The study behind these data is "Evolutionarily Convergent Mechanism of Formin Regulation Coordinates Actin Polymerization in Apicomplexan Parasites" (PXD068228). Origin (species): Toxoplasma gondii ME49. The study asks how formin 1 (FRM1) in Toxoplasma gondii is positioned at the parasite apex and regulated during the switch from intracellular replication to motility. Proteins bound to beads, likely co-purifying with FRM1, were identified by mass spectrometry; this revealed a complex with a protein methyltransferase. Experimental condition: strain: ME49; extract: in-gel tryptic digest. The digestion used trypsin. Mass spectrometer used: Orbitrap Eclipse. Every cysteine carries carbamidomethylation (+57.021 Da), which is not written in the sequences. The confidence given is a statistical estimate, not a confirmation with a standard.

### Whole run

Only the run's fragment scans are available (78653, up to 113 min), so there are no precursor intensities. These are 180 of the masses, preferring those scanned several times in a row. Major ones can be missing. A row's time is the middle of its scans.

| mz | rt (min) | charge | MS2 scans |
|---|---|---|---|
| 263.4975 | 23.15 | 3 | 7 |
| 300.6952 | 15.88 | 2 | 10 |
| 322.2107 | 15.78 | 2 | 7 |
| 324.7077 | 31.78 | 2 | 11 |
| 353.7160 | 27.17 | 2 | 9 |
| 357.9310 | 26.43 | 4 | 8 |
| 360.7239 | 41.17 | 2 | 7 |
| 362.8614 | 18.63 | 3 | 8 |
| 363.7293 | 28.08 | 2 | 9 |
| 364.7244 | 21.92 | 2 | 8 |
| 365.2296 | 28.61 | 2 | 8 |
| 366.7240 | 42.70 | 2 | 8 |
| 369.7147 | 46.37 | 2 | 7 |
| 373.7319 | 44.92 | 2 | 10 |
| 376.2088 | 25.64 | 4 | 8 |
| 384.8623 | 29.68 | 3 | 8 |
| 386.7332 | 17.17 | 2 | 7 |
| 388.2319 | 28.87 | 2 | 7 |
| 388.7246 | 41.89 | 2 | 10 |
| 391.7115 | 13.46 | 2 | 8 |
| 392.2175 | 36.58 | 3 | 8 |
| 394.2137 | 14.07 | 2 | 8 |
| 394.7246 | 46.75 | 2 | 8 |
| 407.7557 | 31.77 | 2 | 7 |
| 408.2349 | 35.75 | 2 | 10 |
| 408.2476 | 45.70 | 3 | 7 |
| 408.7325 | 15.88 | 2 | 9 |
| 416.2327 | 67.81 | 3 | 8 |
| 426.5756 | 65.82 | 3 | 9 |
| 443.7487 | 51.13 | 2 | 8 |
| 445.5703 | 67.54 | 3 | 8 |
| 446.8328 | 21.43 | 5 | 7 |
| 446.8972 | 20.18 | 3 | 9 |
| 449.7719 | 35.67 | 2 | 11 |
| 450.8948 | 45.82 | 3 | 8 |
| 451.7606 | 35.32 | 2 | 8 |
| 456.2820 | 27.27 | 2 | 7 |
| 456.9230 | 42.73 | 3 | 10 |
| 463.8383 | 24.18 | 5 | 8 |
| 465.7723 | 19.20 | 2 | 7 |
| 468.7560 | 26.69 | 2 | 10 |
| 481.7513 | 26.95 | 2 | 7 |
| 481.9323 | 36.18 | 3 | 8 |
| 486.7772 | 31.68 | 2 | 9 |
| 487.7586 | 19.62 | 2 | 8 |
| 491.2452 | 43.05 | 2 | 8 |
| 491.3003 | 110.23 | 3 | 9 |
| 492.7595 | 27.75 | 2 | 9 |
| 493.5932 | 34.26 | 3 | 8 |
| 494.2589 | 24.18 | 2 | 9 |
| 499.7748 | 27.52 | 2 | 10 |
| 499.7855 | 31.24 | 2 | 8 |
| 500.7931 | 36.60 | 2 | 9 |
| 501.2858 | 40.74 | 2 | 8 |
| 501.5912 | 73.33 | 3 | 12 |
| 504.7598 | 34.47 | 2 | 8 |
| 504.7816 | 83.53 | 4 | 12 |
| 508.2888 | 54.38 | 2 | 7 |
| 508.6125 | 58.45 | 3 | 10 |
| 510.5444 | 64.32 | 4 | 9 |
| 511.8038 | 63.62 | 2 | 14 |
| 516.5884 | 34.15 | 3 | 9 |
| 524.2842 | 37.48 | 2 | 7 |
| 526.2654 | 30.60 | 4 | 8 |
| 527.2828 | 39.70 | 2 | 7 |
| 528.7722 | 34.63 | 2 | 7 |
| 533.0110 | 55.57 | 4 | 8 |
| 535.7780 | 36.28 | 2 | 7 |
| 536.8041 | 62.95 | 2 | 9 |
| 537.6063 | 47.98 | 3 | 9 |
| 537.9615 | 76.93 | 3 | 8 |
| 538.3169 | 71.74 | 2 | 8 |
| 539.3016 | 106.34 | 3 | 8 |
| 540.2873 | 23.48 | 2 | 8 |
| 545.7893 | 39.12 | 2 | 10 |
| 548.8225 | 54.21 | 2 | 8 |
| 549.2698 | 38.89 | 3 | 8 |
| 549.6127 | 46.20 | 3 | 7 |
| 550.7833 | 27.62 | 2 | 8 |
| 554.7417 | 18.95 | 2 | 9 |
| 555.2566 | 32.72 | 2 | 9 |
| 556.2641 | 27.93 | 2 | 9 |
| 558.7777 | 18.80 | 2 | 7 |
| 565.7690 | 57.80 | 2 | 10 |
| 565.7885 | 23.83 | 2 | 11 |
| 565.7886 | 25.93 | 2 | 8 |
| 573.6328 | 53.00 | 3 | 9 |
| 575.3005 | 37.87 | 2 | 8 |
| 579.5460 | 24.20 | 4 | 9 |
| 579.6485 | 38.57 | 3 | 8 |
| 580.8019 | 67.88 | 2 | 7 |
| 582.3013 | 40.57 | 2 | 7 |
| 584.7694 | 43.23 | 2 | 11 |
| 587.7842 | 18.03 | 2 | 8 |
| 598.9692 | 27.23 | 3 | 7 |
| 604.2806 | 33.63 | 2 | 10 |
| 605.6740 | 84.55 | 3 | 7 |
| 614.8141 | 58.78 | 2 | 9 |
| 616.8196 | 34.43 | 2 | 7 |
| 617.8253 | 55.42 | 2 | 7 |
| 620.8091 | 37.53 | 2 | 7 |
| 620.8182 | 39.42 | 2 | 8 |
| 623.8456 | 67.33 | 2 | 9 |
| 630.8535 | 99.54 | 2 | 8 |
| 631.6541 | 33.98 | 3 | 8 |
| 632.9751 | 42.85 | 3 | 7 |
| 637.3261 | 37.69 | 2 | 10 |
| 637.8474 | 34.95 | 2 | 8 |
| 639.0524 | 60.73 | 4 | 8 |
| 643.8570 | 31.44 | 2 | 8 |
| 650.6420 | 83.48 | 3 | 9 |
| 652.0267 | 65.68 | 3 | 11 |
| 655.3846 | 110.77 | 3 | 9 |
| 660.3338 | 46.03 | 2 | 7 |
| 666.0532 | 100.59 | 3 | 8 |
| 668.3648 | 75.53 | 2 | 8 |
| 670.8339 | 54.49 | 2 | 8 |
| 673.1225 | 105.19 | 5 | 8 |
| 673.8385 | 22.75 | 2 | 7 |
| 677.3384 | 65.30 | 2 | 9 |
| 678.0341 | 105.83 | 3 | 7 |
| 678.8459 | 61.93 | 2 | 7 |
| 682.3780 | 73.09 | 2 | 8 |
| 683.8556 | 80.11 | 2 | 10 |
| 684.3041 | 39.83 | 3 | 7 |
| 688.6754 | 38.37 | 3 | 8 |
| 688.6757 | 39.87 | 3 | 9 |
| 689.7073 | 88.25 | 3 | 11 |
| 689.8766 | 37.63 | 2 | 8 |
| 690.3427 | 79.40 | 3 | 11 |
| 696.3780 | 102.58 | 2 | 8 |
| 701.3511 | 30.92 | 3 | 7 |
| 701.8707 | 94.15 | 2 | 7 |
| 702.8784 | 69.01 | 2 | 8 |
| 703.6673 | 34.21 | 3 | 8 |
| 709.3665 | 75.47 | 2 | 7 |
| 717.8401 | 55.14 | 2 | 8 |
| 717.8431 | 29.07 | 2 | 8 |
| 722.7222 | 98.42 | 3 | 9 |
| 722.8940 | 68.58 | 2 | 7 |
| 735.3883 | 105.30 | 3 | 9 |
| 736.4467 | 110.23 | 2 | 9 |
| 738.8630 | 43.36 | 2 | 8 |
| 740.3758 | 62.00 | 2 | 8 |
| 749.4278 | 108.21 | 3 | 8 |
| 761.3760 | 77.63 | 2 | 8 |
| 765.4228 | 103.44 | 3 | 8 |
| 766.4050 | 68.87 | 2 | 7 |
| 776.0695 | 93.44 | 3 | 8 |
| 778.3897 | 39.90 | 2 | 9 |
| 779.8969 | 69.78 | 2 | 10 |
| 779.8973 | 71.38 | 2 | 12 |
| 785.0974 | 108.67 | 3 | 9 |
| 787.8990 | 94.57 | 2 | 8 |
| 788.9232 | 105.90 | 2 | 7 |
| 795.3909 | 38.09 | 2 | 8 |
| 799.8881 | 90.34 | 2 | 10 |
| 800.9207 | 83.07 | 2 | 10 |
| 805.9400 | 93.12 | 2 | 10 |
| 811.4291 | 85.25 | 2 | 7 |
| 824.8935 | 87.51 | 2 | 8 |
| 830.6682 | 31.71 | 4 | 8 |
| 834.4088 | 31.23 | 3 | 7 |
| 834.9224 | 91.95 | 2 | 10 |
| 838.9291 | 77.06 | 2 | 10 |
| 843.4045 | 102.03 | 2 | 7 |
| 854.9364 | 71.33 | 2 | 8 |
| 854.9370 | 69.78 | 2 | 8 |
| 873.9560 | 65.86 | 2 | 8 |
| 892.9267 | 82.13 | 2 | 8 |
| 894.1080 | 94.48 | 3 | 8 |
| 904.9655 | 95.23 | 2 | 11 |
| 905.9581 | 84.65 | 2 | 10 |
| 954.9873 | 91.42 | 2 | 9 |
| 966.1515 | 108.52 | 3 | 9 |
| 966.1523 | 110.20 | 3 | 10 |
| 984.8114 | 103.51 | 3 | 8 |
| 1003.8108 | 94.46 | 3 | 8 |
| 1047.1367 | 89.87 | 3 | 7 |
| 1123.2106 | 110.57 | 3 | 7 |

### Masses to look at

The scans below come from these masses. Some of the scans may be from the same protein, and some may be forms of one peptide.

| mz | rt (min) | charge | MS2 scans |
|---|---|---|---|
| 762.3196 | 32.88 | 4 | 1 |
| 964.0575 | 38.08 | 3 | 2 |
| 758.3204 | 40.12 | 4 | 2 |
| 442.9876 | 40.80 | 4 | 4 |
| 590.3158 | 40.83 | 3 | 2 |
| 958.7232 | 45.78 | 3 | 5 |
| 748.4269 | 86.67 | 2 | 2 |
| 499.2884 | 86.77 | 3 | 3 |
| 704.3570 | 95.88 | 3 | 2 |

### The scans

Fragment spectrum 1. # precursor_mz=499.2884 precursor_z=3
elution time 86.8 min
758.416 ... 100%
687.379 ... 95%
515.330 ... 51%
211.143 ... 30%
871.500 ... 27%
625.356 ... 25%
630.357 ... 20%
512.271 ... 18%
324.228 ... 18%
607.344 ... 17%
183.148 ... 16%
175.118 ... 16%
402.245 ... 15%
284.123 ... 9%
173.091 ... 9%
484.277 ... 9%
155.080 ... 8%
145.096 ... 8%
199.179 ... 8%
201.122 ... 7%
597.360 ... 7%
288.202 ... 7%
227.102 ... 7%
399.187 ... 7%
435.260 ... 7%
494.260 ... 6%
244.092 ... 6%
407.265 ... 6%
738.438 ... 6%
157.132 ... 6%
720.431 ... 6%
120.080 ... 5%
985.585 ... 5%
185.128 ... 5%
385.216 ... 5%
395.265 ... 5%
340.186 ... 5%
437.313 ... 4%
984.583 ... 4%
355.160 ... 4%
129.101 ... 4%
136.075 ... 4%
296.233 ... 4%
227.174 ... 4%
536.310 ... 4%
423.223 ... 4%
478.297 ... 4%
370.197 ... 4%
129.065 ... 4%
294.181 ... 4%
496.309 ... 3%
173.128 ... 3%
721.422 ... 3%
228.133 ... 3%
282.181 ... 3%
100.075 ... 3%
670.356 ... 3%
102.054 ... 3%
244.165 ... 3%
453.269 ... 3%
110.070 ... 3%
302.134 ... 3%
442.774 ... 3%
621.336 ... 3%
Matched peaks: y(1) +R 175.118; y(2) +L 288.202; y(3) +N 402.245; y(4) +L 515.330; y(5) +D 630.357; y(6) +G 687.379; y(7) +A 758.416; y(8) +I 871.500; y(9) +I 984.583; b(2) +AT 173.091; b(3) +E 302.134; b(4) +P 399.187; b(5) +L 512.271; b(6) +I 625.356; b(7) +I 738.438; y(3)-NH3 385.216; y(6)-NH3 670.356; b(2)-H2O 155.080; b(3)-H2O 284.123; b(5)-H2O 494.260; b(6)-H2O 607.344; b(7)-H2O 720.431; a(2) 145.096; a(5) 484.277; a(6) 597.360; internal-AG 129.065; internal-IA-CO 157.132; internal-PL-CO 183.148; internal-IA 185.128; internal-LI-CO 199.179; internal-PL 211.143; internal-EP 227.102; internal-LI 227.174; internal-LN 228.133; internal-AGD 244.092; internal-PLI 324.228; internal-EPL 340.186; internal-PLII 437.313; internal-EPLI 453.269; imm E 102.054; y(9)+i 985.585
Leading candidate: ATEPLIIAGDLNLR
Posterior probability: 99%
Protein: Endonuclease/exonuclease/phosphatase family protein (TGME49_249030, A0A125YSS0)

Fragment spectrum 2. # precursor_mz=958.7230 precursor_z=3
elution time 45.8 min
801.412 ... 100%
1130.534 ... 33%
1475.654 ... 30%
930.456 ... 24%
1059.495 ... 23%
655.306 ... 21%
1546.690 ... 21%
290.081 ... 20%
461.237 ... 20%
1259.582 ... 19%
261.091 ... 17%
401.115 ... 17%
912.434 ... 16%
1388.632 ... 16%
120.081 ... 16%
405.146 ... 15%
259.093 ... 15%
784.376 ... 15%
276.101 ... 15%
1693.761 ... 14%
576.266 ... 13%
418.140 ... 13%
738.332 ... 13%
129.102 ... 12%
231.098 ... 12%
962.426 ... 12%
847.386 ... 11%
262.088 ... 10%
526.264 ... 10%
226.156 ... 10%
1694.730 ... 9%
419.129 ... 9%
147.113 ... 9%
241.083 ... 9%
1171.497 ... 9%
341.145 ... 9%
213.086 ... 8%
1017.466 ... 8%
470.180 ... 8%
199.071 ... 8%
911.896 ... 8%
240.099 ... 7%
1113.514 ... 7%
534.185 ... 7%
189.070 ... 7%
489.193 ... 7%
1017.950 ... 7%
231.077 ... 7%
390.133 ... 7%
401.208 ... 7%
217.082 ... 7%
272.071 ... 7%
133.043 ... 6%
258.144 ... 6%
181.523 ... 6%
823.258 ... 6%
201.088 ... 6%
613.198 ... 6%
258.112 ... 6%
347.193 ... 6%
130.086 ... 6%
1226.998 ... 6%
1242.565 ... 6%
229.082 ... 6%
Matched peaks: y(1) +K 147.113; y(3) +AE 347.193; y(4) +N 461.237; y(5) +D 576.266; y(7) +PK 801.412; y(7)^2 401.208; y(8) +E 930.456; y(9) +E 1059.495; y(10) +A 1130.534; y(11) +E 1259.582; y(12) +E 1388.632; y(13) +S 1475.654; y(13)^2 738.332; y(14) +A 1546.690; y(15) +F 1693.761; y(15)^2 847.386; y(16)^2 +E 911.896; y(17)^2 +T 962.426; b(3) +SGM 276.101; b(4) +E 405.146; b(5) +E 534.185; b(7) +CE 823.258; y(1)-H2O 129.102; y(1)-NH3 130.086; y(2)-H2O 258.144; y(7)-NH3 784.376; y(8)-H2O 912.434; y(10)-NH3 1113.514; y(11)-NH3 1242.565; y(18)-H2O^2 1017.466; y(18)-NH3^2 1017.950; y(21)-NH3^2 1226.998; internal-GM 189.070; internal-SE-H2O 199.071; internal-EA 201.088; internal-TE-H2O 213.086; internal-SE 217.082; internal-PK 226.156; internal-TE 231.098; internal-EE-H2O 241.083; internal-EE 259.093; internal-ME 261.091; internal-EC-CO 262.088; internal-EC-H2O 272.071; internal-EC 290.081; internal-MEE 390.133; internal-CEQ 418.140; internal-PKDNA 526.264; internal-PKDNAE 655.306; imm F 120.081; imm C(cam) 133.043
Leading candidate: SGMEECEQTEFASEEAEEPKDNAEK
Posterior probability: 99%
Protein: Endonuclease/exonuclease/phosphatase family protein (TGME49_249030, A0A125YSS0)

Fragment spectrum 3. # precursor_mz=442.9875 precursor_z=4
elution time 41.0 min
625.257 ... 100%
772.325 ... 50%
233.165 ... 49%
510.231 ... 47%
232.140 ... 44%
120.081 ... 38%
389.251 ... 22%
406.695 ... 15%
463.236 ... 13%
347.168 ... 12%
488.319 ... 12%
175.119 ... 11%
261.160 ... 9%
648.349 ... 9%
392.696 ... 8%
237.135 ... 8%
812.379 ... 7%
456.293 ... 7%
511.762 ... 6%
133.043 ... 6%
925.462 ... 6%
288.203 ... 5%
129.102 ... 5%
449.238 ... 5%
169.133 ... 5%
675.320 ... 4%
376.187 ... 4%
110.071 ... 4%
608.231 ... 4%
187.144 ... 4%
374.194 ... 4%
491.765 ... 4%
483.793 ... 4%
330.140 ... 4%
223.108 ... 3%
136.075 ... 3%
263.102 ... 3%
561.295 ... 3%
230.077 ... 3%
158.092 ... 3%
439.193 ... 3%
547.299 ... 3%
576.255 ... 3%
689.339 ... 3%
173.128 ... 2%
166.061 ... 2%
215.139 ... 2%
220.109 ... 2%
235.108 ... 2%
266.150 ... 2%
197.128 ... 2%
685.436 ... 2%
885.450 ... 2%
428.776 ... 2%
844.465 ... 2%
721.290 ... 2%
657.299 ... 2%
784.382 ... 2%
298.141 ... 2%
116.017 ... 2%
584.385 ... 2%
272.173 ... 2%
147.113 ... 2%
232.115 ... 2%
Matched peaks: y(1) +R 175.119; y(2) +I 288.203; y(3) +T 389.251; y(4) +V 488.319; y(5) +C 648.349; y(7) +PV 844.465; b(2) +VH 237.135; b(3) +H 374.194; b(6) +VSD 675.320; b(7) +H 812.379; b(7)^2 406.695; b(8) +L 925.462; b(8)^2 463.236; b(9)^2 +P 511.762; b(10)^2 +V 561.295; y(1)-NH3 158.092; a(7) 784.382; internal-HVSD 439.193; imm H 110.071; imm C(cam) 133.043
Leading candidate: VHHVSDHLPVCVTIR
Posterior probability: 99%
Protein: Endonuclease/exonuclease/phosphatase family protein (TGME49_249030, A0A125YSS0)

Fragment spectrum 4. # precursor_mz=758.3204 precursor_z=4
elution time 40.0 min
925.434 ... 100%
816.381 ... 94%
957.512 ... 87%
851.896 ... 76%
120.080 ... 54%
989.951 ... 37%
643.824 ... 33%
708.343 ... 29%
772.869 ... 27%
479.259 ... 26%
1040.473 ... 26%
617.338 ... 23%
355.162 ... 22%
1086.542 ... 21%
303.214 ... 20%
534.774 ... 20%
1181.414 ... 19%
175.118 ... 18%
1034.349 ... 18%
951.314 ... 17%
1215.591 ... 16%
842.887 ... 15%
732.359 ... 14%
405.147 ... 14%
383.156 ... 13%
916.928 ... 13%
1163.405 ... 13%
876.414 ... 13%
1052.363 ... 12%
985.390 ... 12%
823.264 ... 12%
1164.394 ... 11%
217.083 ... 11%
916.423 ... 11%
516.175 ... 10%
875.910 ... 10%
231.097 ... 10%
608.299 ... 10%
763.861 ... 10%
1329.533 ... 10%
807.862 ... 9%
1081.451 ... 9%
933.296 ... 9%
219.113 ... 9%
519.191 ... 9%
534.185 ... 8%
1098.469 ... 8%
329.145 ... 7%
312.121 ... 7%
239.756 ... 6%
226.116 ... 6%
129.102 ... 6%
Relative to scan 2, the neutral mass is about 156.11 Da heavier. Recurring here: that scan's b(4), b(5) and b(7). Shifted by that mass, divided by the ion's charge: scan 2's y(1) to 303.214 (y(2) here), y(4) to 617.338 (y(5) here), y(5) to 732.359 (y(6) here), y(7) to 957.512 (y(8) here), y(7)^2 to 479.259 (y(8)^2 here).
Matched peaks: y(1) +R 175.118; y(2) +K 303.214; y(5) +NAE 617.338; y(6) +D 732.359; y(8) +PK 957.512; y(8)^2 479.259; y(9) +E 1086.542; y(10) +E 1215.591; y(10)^2 608.299; y(11)^2 +A 643.824; y(12)^2 +E 708.343; y(13)^2 +E 772.869; y(14)^2 +S 816.381; y(15)^2 +A 851.896; y(16)^2 +F 925.434; y(17)^2 +E 989.951; y(18)^2 +T 1040.473; b(4) 405.147; b(5) +E 534.185; b(7) +CE 823.264; b(8) +Q 951.314; b(9) +T 1052.363; b(10) +E 1181.414; y(9)-H2O^2 534.774; y(13)-H2O^2 763.861; y(14)-NH3^2 807.862; y(15)-H2O^2 842.887; y(16)-H2O^2 916.423; y(16)-NH3^2 916.928; b(5)-H2O 516.175; b(8)-H2O 933.296; b(9)-H2O 1034.349; b(10)-H2O 1163.405; b(10)-NH3 1164.394; internal-SE 217.083; internal-FA 219.113; internal-TE 231.097; imm F 120.080
Leading candidate: SGMEECEQTEFASEEAEEPKDNAEKR
Posterior probability: 99%
Protein: Endonuclease/exonuclease/phosphatase family protein (TGME49_249030, A0A125YSS0)

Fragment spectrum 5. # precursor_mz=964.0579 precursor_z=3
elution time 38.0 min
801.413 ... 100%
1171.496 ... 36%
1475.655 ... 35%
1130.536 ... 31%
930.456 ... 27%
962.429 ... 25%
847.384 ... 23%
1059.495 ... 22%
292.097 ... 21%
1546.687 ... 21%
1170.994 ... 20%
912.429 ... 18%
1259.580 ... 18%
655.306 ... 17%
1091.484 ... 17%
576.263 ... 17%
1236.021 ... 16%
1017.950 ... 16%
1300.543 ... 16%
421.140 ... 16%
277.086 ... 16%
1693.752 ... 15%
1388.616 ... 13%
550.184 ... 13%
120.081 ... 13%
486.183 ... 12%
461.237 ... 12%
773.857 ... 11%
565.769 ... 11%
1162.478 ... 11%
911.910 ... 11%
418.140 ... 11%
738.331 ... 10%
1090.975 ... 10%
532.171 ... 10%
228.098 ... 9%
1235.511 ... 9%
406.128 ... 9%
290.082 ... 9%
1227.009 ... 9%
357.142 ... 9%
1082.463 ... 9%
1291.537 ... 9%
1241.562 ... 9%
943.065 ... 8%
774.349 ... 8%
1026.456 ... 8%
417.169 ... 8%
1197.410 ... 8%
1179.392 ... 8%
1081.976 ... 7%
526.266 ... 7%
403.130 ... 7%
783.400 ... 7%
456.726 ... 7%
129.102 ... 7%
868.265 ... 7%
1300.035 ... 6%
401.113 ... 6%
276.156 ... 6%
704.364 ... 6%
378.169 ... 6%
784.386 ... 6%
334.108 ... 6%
Against scan 2, this peptide measures about 16.00 Da heavier. The peaks in common include that scan's y(12), y(13), y(13)^2, y(14), y(15), y(15)^2, y(16)^2 and y(17)^2. Shifted by that mass: scan 2's b(4) to 421.140, b(5) to 550.184.
Matched peaks: y(2) +EK 276.156; y(4) +NA 461.237; y(5) +D 576.263; y(6) +K 704.364; y(7) +P 801.413; y(8) +E 930.456; y(9) +E 1059.495; y(10) +A 1130.536; y(10)^2 565.769; y(11) +E 1259.580; y(12) +E 1388.616; y(13) +S 1475.655; y(13)^2 738.331; y(14) +A 1546.687; y(14)^2 773.857; y(15) +F 1693.752; y(15)^2 847.384; y(16)^2 +E 911.910; y(17)^2 +T 962.429; y(18)^2 +Q 1026.456; y(19)^2 +E 1090.975; y(20)^2 +C 1170.994; y(21)^2 +E 1235.511; y(22)^2 +E 1300.035; b(3) +SGM(ox) 292.097; b(4) +E 421.140; b(5) +E 550.184; b(10) 1197.410; y(1)-H2O 129.102; y(7)-H2O 783.400; y(7)-NH3 784.386; y(8)-H2O^2 456.726; y(11)-H2O 1241.562; y(18)-NH3^2 1017.950; y(19)-H2O^2 1081.976; y(19)-NH3^2 1082.463; y(20)-NH3^2 1162.478; y(21)-NH3^2 1227.009; y(22)-NH3^2 1291.537; b(3)-CH4SO 228.098; b(4)-CH4SO 357.142; b(4)-H2O 403.130; b(5)-CH4SO 486.183; b(5)-H2O 532.171; b(10)-H2O 1179.392; internal-M(ox)E 277.086; internal-EC 290.082; internal-GM(ox)E 334.108; internal-TEF 378.169; internal-M(ox)EE 406.128; internal-CEQ 418.140; internal-PKDNA 526.266; internal-PKDNAE 655.306; imm F 120.081; y(19)^2+i 1091.484; y(20)^2+i 1171.496; y(21)^2+i 1236.021; y(22)^2+i 1300.543
Leading candidate: SGM(ox)EECEQTEFASEEAEEPKDNAEK
Posterior probability: 99%
Protein: Endonuclease/exonuclease/phosphatase family protein (TGME49_249030, A0A125YSS0)

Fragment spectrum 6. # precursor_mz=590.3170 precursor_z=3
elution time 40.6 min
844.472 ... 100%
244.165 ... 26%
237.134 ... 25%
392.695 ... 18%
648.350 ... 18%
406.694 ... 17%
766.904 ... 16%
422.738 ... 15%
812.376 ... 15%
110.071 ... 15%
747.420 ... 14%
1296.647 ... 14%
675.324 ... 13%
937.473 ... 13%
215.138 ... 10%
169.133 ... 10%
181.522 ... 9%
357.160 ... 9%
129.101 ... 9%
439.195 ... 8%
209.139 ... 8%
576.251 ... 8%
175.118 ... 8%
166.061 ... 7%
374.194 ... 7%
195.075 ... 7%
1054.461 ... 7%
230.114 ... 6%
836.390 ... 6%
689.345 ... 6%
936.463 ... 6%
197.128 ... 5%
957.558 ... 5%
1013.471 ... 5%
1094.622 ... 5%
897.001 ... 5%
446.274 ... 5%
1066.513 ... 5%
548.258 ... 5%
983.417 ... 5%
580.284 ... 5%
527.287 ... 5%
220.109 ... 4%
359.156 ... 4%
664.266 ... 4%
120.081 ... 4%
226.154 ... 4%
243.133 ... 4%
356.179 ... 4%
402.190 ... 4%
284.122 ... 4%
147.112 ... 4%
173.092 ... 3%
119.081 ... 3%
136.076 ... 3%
The same neutral mass as scan 3, in a different charge state and at about the same time. Shared peaks include that scan's b(2), b(3), b(6), b(7), b(7)^2, y(1), y(5) and y(7).
Matched peaks: y(1) +R 175.118; y(5) 648.350; y(6) +V 747.420; y(7) +P 844.472; y(7)^2 422.738; y(8) +L 957.558; y(9) +H 1094.622; y(13)^2 766.904; b(2) +VH 237.134; b(3) +H 374.194; b(6) +VSD 675.324; b(7) +H 812.376; b(7)^2 406.694; b(3)-H2O 356.179; a(2) 209.139; internal-PV-CO 169.133; internal-PV 197.128; internal-TI 215.138; internal-PVC 357.160; internal-HVSD 439.195; imm H 110.071
Leading candidate: VHHVSDHLPVCVTIR
Posterior probability: 99%
Protein: Endonuclease/exonuclease/phosphatase family protein (TGME49_249030, A0A125YSS0)

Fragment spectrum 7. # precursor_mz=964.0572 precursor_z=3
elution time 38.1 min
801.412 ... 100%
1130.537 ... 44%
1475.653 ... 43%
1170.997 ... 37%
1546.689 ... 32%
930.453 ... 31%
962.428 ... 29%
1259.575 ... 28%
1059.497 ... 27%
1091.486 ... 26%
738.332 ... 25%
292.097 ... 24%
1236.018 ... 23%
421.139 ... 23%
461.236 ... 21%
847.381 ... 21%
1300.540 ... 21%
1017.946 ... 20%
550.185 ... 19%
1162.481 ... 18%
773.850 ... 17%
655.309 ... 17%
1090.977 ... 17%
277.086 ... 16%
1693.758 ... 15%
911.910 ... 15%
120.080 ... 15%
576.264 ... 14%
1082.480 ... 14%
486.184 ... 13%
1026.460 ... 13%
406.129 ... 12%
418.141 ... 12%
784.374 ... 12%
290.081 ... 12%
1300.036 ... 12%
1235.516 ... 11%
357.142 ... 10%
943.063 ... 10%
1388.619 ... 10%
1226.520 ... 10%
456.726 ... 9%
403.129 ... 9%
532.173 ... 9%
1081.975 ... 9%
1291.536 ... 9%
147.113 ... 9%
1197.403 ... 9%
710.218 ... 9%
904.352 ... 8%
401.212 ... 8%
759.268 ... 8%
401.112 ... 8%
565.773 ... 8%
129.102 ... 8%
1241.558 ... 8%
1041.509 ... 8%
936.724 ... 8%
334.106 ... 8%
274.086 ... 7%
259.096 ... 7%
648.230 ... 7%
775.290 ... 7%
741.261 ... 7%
The same precursor as scan 5 and at about the same time. The peaks in common include scan 5's y(15)^2, y(16)^2, y(17)^2, y(18)^2, y(19)^2, y(20)^2, y(21)^2 and y(22)^2.
Matched peaks: y(1) +K 147.113; y(4) +NAE 461.236; y(5) +D 576.264; y(7) +PK 801.412; y(7)^2 401.212; y(8) +E 930.453; y(9) +E 1059.497; y(10) +A 1130.537; y(10)^2 565.773; y(11) +E 1259.575; y(12) +E 1388.619; y(13) +S 1475.653; y(13)^2 738.332; y(14) +A 1546.689; y(14)^2 773.850; y(15) +F 1693.758; y(15)^2 847.381; y(16)^2 +E 911.910; y(17)^2 +T 962.428; y(18)^2 +Q 1026.460; y(19)^2 +E 1090.977; y(20)^2 +C 1170.997; y(21)^2 +E 1235.516; y(22)^2 +E 1300.036; b(3) +SGM(ox) 292.097; b(4) +E 421.139; b(5) +E 550.185; b(6) +C 710.218; b(10) 1197.403; y(1)-H2O 129.102; y(8)-H2O^2 456.726; y(11)-H2O 1241.558; y(18)-NH3^2 1017.946; y(19)-H2O^2 1081.975; y(20)-NH3^2 1162.481; y(21)-H2O^2 1226.520; y(22)-NH3^2 1291.536; b(3)-H2O 274.086; b(4)-CH4SO 357.142; b(4)-H2O 403.129; b(5)-CH4SO 486.184; b(5)-H2O 532.173; internal-M(ox)E 277.086; internal-EC 290.081; internal-GM(ox)E 334.106; internal-M(ox)EE 406.129; internal-CEQ 418.141; internal-PKDNAE 655.309; imm F 120.080; y(19)-H2O^2+i 1082.480; y(19)^2+i 1091.486; y(21)^2+i 1236.018; y(22)^2+i 1300.540
Leading candidate: SGM(ox)EECEQTEFASEEAEEPKDNAEK
Posterior probability: 99%
Protein: Endonuclease/exonuclease/phosphatase family protein (TGME49_249030, A0A125YSS0)

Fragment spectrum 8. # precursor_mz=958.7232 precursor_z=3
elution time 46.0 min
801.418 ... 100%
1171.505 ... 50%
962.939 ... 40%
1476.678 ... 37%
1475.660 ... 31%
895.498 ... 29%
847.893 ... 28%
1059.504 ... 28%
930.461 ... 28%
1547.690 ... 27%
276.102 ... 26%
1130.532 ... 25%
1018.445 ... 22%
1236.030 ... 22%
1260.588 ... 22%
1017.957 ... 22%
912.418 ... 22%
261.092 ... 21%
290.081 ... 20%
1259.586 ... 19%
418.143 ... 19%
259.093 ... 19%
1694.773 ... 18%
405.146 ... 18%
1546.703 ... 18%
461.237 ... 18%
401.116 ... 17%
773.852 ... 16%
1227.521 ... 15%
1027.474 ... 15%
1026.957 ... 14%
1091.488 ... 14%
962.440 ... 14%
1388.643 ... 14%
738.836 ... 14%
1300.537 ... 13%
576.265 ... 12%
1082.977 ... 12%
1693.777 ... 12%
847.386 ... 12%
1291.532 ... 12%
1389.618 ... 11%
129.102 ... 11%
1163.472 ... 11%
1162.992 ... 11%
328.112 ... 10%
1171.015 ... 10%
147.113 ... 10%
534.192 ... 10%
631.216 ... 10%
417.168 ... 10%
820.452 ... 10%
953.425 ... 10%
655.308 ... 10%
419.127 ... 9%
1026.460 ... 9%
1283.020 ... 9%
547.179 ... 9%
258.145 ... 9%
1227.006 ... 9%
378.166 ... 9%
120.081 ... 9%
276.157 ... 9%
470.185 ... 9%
Same precursor as scan 2 and at about the same time. Recurring here: scan 2's y(10), y(11), y(12), y(13), y(14), y(15), y(15)^2 and y(17)^2.
Matched peaks: y(1) +K 147.113; y(2) +E 276.157; y(4) +NA 461.237; y(5) +D 576.265; y(7) +PK 801.418; y(8) +E 930.461; y(9) +E 1059.504; y(10) +A 1130.532; y(11) +E 1259.586; y(12) +E 1388.643; y(13) +S 1475.660; y(14) +A 1546.703; y(14)^2 773.852; y(15) +F 1693.777; y(15)^2 847.386; y(17)^2 +TE 962.440; y(18)^2 +Q 1026.460; y(20)^2 +CE 1171.015; b(3) +SGM 276.102; b(4) +E 405.146; b(5) +E 534.192; y(1)-H2O 129.102; y(2)-H2O 258.145; y(17)-H2O^2 953.425; y(18)-NH3^2 1017.957; y(21)-NH3^2 1227.006; y(22)-NH3^2 1291.532; internal-EE 259.093; internal-ME 261.092; internal-EC 290.081; internal-TEF 378.166; internal-EEC-H2O 401.116; internal-ASEE 417.168; internal-CEQ 418.143; internal-EEC 419.127; internal-PKDNAE 655.308; imm F 120.081; y(18)^2+i 1026.957; y(11)+i 1260.588; y(15)+i 1694.773
Leading candidate: SGMEECEQTEFASEEAEEPKDNAEK
Posterior probability: 99%
Protein: Endonuclease/exonuclease/phosphatase family protein (TGME49_249030, A0A125YSS0)

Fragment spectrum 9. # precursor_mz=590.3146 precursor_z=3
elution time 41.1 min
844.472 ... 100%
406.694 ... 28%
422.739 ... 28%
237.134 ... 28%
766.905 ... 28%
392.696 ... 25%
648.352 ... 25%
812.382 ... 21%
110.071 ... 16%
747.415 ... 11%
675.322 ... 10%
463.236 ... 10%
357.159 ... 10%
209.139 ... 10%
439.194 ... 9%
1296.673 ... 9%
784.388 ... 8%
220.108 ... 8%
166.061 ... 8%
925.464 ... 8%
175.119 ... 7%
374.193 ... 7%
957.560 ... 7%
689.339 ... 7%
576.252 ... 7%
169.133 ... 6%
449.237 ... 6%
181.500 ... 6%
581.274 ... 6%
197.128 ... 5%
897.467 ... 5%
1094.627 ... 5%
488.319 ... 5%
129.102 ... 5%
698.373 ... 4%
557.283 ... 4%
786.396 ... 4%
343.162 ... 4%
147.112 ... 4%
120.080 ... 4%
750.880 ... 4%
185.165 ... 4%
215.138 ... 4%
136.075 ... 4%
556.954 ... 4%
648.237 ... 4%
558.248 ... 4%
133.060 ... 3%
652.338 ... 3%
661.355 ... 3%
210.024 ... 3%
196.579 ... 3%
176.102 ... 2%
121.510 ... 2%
Same neutral mass as scan 3, in a different charge state and at about the same time. Shared peaks include that scan's b(7), b(7)^2, b(8), b(8)^2, y(1), y(4), y(5) and y(7).
Matched peaks: y(1) +R 175.119; y(4) +VTI 488.319; y(5) +C 648.352; y(6) +V 747.415; y(7) +P 844.472; y(7)^2 422.739; y(8) +L 957.560; y(11) +SDH 1296.673; y(12)^2 +V 698.373; y(13)^2 +H 766.905; b(2) +VH 237.134; b(3) +H 374.193; b(6) +VSD 675.322; b(7) +H 812.382; b(7)^2 406.694; b(8) +L 925.464; b(8)^2 463.236; a(2) 209.139; a(7) 784.388; a(8) 897.467; internal-PV-CO 169.133; internal-PV 197.128; internal-TI 215.138; internal-PVC 357.159; internal-HVSD 439.194; imm H 110.071
Leading candidate: VHHVSDHLPVCVTIR
Posterior probability: 99%
Protein: Endonuclease/exonuclease/phosphatase family protein (TGME49_249030, A0A125YSS0)

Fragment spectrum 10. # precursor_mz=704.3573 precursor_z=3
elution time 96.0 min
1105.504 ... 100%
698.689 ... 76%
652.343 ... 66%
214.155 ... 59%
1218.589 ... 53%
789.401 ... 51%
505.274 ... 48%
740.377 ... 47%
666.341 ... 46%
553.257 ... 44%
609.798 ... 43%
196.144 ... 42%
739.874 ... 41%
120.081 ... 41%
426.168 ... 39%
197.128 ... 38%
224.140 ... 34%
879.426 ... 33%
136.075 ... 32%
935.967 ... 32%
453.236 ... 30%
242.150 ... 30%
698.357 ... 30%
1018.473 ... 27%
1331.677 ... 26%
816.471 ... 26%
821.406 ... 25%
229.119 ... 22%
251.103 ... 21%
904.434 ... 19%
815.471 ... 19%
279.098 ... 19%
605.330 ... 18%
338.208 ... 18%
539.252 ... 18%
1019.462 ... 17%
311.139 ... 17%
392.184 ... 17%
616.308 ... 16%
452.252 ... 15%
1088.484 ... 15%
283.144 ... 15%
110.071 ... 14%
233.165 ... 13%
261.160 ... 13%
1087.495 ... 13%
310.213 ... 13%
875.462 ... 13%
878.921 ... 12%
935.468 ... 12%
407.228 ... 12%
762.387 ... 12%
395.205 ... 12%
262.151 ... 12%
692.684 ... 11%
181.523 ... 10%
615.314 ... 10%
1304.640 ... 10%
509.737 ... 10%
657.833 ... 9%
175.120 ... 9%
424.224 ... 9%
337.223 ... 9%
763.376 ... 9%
Matched peaks: y(1) +R 175.120; y(2) +S 262.151; y(5) +GSV 505.274; y(6) +F 652.343; y(7) +H 789.401; y(7)^2 395.205; y(8) +D 904.434; y(9) +N 1018.473; y(9)^2 509.737; y(10) +S 1105.504; y(10)^2 553.257; y(11) +L 1218.589; y(11)^2 609.798; y(12) +L 1331.677; y(12)^2 666.341; y(13)^2 +F 739.874; y(14)^2 +Y 821.406; y(15)^2 +D 878.921; y(16)^2 +I 935.468; b(2) +QL 242.150; y(10)-H2O 1087.495; y(10)-NH3 1088.484; y(12)-NH3^2 657.833; b(2)-H2O 224.140; b(3)-H2O 337.223; b(3)-NH3 338.208; b(4)-H2O 452.252; b(4)-NH3 453.236; b(5)-H2O 615.314; b(6)-H2O 762.387; b(7)-H2O 875.462; a(2) 214.155; precursor-H2O^3 698.357; precursor-NH3^3 698.689; internal-ID 229.119; internal-FL-CO 233.165; internal-DY-CO 251.103; internal-FL 261.160; internal-DY 279.098; internal-YF-CO 283.144; internal-YF 311.139; internal-IDY 392.184; internal-YFL 424.224; internal-DYF 426.168; internal-IDYF 539.252; imm H 110.071; imm F 120.081; imm Y 136.075; y(13)^2+i 740.377
Leading candidate: QLIDYFLLSNDHFGSVSR
Posterior probability: 99%
Protein: Endonuclease/exonuclease/phosphatase family protein (TGME49_249030, A0A125YSS0)

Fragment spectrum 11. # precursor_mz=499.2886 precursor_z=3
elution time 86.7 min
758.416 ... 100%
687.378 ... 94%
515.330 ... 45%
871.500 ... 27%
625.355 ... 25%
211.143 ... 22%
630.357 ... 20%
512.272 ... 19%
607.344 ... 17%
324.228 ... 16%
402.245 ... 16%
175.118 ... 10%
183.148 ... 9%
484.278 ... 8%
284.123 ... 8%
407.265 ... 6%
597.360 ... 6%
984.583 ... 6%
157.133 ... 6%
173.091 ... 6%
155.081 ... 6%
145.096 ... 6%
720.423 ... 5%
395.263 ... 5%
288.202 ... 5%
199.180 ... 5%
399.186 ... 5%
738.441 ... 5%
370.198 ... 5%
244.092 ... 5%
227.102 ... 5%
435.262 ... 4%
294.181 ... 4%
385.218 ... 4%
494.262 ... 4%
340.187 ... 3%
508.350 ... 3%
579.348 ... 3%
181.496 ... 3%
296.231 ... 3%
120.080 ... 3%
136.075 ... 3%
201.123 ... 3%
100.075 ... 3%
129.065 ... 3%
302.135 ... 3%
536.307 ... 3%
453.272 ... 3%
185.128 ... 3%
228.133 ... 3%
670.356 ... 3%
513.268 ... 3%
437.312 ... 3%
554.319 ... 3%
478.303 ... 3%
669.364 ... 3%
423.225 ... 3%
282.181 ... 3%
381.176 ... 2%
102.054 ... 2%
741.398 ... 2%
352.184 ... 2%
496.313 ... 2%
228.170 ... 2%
The same precursor as scan 1 and at about the same time. The peaks in common include that scan's y(2), y(3), y(4), y(5), y(6), y(7), y(8) and y(9).
Matched peaks: y(1) +R 175.118; y(2) +L 288.202; y(3) +N 402.245; y(4) +L 515.330; y(5) +D 630.357; y(6) +G 687.378; y(7) +A 758.416; y(8) +I 871.500; y(9) +I 984.583; b(2) +AT 173.091; b(3) +E 302.135; b(4) +P 399.186; b(5) +L 512.272; b(6) +I 625.355; b(7) +I 738.441; y(3)-NH3 385.218; y(6)-H2O 669.364; y(6)-NH3 670.356; y(9)-NH3^2 484.278; b(2)-H2O 155.081; b(3)-H2O 284.123; b(4)-H2O 381.176; b(5)-H2O 494.262; b(6)-H2O 607.344; b(7)-H2O 720.423; a(2) 145.096; a(6) 597.360; internal-AG 129.065; internal-IA-CO 157.133; internal-PL-CO 183.148; internal-IA 185.128; internal-PL 211.143; internal-EP 227.102; internal-LN 228.133; internal-AGD 244.092; internal-PLI 324.228; internal-EPL 340.187; internal-PLII 437.312; internal-EPLI 453.272; internal-PLIIA 508.350; imm E 102.054
Leading candidate: ATEPLIIAGDLNLR
Posterior probability: 99%
Protein: Endonuclease/exonuclease/phosphatase family protein (TGME49_249030, A0A125YSS0)

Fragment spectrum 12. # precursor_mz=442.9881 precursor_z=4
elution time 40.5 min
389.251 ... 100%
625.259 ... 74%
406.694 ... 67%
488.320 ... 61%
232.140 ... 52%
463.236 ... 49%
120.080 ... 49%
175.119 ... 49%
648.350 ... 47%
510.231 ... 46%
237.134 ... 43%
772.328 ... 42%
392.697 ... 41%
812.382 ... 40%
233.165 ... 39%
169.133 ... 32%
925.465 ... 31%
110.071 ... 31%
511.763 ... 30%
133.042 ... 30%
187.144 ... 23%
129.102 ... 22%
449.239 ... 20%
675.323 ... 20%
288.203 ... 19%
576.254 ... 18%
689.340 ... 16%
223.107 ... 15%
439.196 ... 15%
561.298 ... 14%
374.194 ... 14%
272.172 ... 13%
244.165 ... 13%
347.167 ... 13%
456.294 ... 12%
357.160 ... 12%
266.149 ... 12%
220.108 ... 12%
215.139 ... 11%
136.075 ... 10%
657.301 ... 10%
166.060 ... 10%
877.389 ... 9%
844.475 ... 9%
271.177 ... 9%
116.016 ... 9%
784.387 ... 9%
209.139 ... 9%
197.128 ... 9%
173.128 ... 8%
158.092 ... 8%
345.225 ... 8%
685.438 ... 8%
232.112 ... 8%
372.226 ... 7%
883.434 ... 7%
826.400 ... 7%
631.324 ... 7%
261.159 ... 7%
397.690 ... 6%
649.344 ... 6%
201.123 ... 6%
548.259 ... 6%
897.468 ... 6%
The same neutral mass as scan 9, in a different charge state. Recurring here: that scan's b(7), b(7)^2, b(8), b(8)^2, y(1), y(4), y(5) and y(7).
Matched peaks: y(1) +R 175.119; y(2) +I 288.203; y(3) +T 389.251; y(4) +V 488.320; y(5) +C 648.350; y(7) +PV 844.475; b(2) +VH 237.134; b(3) +H 374.194; b(6) +VSD 675.323; b(7) +H 812.382; b(7)^2 406.694; b(8) +L 925.465; b(8)^2 463.236; b(9)^2 +P 511.763; b(10)^2 +V 561.298; y(1)-NH3 158.092; y(2)-NH3 271.177; y(3)-NH3 372.226; y(5)-NH3 631.324; b(7)-H2O^2 397.690; a(2) 209.139; a(7) 784.387; a(8) 897.468; internal-PV-CO 169.133; internal-VT-CO 173.128; internal-TI-CO 187.144; internal-PV 197.128; internal-VT 201.123; internal-TI 215.139; internal-PVC 357.160; internal-HVSD 439.196; imm H 110.071; imm C(cam) 133.042
Leading candidate: VHHVSDHLPVCVTIR
Posterior probability: 99%
Protein: Endonuclease/exonuclease/phosphatase family protein (TGME49_249030, A0A125YSS0)

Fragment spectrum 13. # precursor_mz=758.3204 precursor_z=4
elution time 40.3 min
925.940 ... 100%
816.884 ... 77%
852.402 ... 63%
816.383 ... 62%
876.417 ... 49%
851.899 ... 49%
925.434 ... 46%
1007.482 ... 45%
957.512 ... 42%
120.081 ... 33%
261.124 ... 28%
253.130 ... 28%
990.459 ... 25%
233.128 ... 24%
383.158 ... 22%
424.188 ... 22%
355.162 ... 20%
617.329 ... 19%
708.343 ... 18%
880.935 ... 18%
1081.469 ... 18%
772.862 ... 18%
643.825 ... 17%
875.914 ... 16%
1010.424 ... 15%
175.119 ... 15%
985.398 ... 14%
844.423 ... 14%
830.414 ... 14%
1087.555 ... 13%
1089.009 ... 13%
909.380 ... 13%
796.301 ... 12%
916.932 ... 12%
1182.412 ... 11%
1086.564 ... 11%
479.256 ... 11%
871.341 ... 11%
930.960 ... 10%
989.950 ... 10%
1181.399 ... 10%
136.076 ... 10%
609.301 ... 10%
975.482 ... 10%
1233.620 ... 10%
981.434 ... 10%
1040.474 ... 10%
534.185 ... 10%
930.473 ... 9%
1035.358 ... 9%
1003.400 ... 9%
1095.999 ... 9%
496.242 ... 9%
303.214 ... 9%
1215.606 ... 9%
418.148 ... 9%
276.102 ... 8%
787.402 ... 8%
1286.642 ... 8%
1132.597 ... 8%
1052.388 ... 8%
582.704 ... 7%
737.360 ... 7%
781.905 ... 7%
Same precursor as scan 4 and at about the same time. Recurring here: that scan's y(11)^2, y(12)^2, y(13)^2, y(14)^2, y(15)^2, y(16)^2, y(17)^2 and y(18)^2.
Matched peaks: y(1) +R 175.119; y(2) +K 303.214; y(5) +NAE 617.329; y(8) +PKD 957.512; y(8)^2 479.256; y(9) +E 1086.564; y(10) +E 1215.606; y(11) +A 1286.642; y(11)^2 643.825; y(12)^2 +E 708.343; y(13)^2 +E 772.862; y(14)^2 +S 816.383; y(15)^2 +A 851.899; y(16)^2 +F 925.434; y(17)^2 +E 989.950; y(18)^2 +T 1040.474; b(3) +SGM 276.102; b(5) +EE 534.185; b(10) 1181.399; y(16)-NH3^2 916.932; y(17)-NH3^2 981.434; y(19)-NH3^2 1095.999; b(9)-NH3 1035.358; imm F 120.081; y(14)^2+i 816.884; y(15)^2+i 852.402; y(16)^2+i 925.940; b(10)+i 1182.412
Leading candidate: SGMEECEQTEFASEEAEEPKDNAEKR
Posterior probability: 99%
Protein: Endonuclease/exonuclease/phosphatase family protein (TGME49_249030, A0A125YSS0)

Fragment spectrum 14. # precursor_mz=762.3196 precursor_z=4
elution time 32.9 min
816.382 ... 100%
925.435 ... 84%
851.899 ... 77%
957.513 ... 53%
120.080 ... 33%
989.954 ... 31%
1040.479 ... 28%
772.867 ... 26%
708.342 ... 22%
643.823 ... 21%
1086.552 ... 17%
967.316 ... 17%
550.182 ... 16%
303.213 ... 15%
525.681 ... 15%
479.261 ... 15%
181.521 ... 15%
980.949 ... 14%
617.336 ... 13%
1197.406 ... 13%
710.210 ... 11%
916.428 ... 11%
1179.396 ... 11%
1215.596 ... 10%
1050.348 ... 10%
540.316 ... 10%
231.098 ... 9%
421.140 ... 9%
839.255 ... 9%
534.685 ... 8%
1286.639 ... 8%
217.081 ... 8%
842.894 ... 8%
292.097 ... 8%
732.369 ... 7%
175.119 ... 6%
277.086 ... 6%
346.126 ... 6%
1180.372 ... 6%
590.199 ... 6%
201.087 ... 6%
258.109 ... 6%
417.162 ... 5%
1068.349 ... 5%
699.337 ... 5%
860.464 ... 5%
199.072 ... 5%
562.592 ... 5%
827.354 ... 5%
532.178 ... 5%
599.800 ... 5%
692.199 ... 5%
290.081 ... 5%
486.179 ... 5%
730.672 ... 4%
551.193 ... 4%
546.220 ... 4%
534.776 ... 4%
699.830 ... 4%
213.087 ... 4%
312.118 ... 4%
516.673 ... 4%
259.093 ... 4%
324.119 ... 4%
Relative to scan 4, the neutral mass is about 16.00 Da heavier. Recurring here: scan 4's y(11)^2, y(12)^2, y(13)^2, y(14)^2, y(15)^2, y(16)^2, y(17)^2 and y(18)^2. Shifted by that mass: scan 4's b(4) to 421.140, b(5) to 550.182, b(7) to 839.255, b(8) to 967.316, b(9) to 1068.349.
Matched peaks: y(1) +R 175.119; y(2) +K 303.213; y(5) +NAE 617.336; y(6) +D 732.369; y(7) +K 860.464; y(8) +P 957.513; y(8)^2 479.261; y(9) +E 1086.552; y(10) +E 1215.596; y(11) +A 1286.639; y(11)^2 643.823; y(12)^2 +E 708.342; y(13)^2 +E 772.867; y(14)^2 +S 816.382; y(15)^2 +A 851.899; y(16)^2 +F 925.435; y(17)^2 +E 989.954; y(18)^2 +T 1040.479; b(3) +SGM(ox) 292.097; b(4) +E 421.140; b(5) +E 550.182; b(6) +C 710.210; b(7) +E 839.255; b(8) +Q 967.316; b(9) +T 1068.349; b(10) +E 1197.406; y(9)-H2O^2 534.776; y(12)-H2O^2 699.337; y(12)-NH3^2 699.830; y(15)-H2O^2 842.894; y(16)-H2O^2 916.428; y(17)-H2O^2 980.949; b(5)-H2O 532.178; b(6)-H2O 692.199; b(9)-H2O 1050.348; b(10)-H2O 1179.396; b(10)-NH3 1180.372; internal-SE-H2O 199.072; internal-EA 201.087; internal-TE-H2O 213.087; internal-SE 217.081; internal-TE 231.098; internal-EQ 258.109; internal-EE 259.093; internal-M(ox)E 277.086; internal-EC 290.081; internal-SEE 346.126; internal-ASEE 417.162; imm F 120.080
Leading candidate: SGM(ox)EECEQTEFASEEAEEPKDNAEKR
Posterior probability: 99%
Protein: Endonuclease/exonuclease/phosphatase family protein (TGME49_249030, A0A125YSS0)

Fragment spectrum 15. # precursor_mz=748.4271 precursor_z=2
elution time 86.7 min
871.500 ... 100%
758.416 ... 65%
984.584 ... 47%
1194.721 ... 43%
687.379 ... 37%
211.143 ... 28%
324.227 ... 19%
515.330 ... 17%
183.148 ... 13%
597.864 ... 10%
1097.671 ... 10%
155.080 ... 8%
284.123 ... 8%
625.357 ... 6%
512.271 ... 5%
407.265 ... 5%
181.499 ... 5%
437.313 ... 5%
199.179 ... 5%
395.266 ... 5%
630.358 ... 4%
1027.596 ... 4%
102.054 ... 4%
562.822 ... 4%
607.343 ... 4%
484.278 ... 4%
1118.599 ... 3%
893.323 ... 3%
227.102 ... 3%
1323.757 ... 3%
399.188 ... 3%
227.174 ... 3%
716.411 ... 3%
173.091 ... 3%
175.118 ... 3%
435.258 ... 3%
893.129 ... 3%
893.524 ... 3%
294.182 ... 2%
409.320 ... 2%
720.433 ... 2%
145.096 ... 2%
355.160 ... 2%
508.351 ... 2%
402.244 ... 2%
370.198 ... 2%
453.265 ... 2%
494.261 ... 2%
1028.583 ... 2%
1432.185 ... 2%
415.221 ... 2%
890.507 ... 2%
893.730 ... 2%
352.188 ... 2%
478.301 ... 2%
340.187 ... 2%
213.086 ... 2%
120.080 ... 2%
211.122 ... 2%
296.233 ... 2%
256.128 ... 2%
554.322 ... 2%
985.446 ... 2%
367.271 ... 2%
The same neutral mass as scan 1, in a different charge state and at about the same time. The peaks in common include scan 1's y(1), y(3), y(4), y(5), y(6), y(7), y(8) and y(9).
Matched peaks: y(1) +R 175.118; y(3) +NL 402.244; y(4) +L 515.330; y(5) +D 630.358; y(6) +G 687.379; y(7) +A 758.416; y(8) +I 871.500; y(9) +I 984.584; y(10) +L 1097.671; y(11) +P 1194.721; y(11)^2 597.864; y(12) +E 1323.757; b(2) +AT 173.091; b(4) +EP 399.188; b(5) +L 512.271; b(6) +I 625.357; y(9)-NH3^2 484.278; b(2)-H2O 155.080; b(3)-H2O 284.123; b(5)-H2O 494.261; b(6)-H2O 607.343; b(7)-H2O 720.433; a(2) 145.096; internal-PL-CO 183.148; internal-LI-CO 199.179; internal-PL 211.143; internal-EP 227.102; internal-LI 227.174; internal-PLI 324.227; internal-EPL 340.187; internal-PLII 437.313; internal-PLIIA 508.351; imm E 102.054
Leading candidate: ATEPLIIAGDLNLR
Posterior probability: 99%
Protein: Endonuclease/exonuclease/phosphatase family protein (TGME49_249030, A0A125YSS0)

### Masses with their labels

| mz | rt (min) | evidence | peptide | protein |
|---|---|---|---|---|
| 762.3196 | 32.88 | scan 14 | SGM(ox)EECEQTEFASEEAEEPKDNAEKR | Endonuclease/exonuclease/phosphatase family protein (A0A125YSS0) |
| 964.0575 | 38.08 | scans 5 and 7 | SGM(ox)EECEQTEFASEEAEEPKDNAEK | Endonuclease/exonuclease/phosphatase family protein (A0A125YSS0) |
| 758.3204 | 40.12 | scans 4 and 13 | SGMEECEQTEFASEEAEEPKDNAEKR | Endonuclease/exonuclease/phosphatase family protein (A0A125YSS0) |
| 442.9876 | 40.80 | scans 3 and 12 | VHHVSDHLPVCVTIR | Endonuclease/exonuclease/phosphatase family protein (A0A125YSS0) |
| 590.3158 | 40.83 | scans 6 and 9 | VHHVSDHLPVCVTIR | Endonuclease/exonuclease/phosphatase family protein (A0A125YSS0) |
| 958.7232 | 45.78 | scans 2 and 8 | SGMEECEQTEFASEEAEEPKDNAEK | Endonuclease/exonuclease/phosphatase family protein (A0A125YSS0) |
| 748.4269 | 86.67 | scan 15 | ATEPLIIAGDLNLR | Endonuclease/exonuclease/phosphatase family protein (A0A125YSS0) |
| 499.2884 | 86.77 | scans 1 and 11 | ATEPLIIAGDLNLR | Endonuclease/exonuclease/phosphatase family protein (A0A125YSS0) |
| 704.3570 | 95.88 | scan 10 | QLIDYFLLSNDHFGSVSR | Endonuclease/exonuclease/phosphatase family protein (A0A125YSS0) |

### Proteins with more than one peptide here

- Scans 1, 2, 3, 4, 5, 6, 7, 8, 9, 10, 11, 12, 13, 14 and 15: 5 peptides of Endonuclease/exonuclease/phosphatase family protein (TGME49_249030, A0A125YSS0). These scans cover residues 340-365, 408-421, 475-492 and 522-536 of its 541 residues.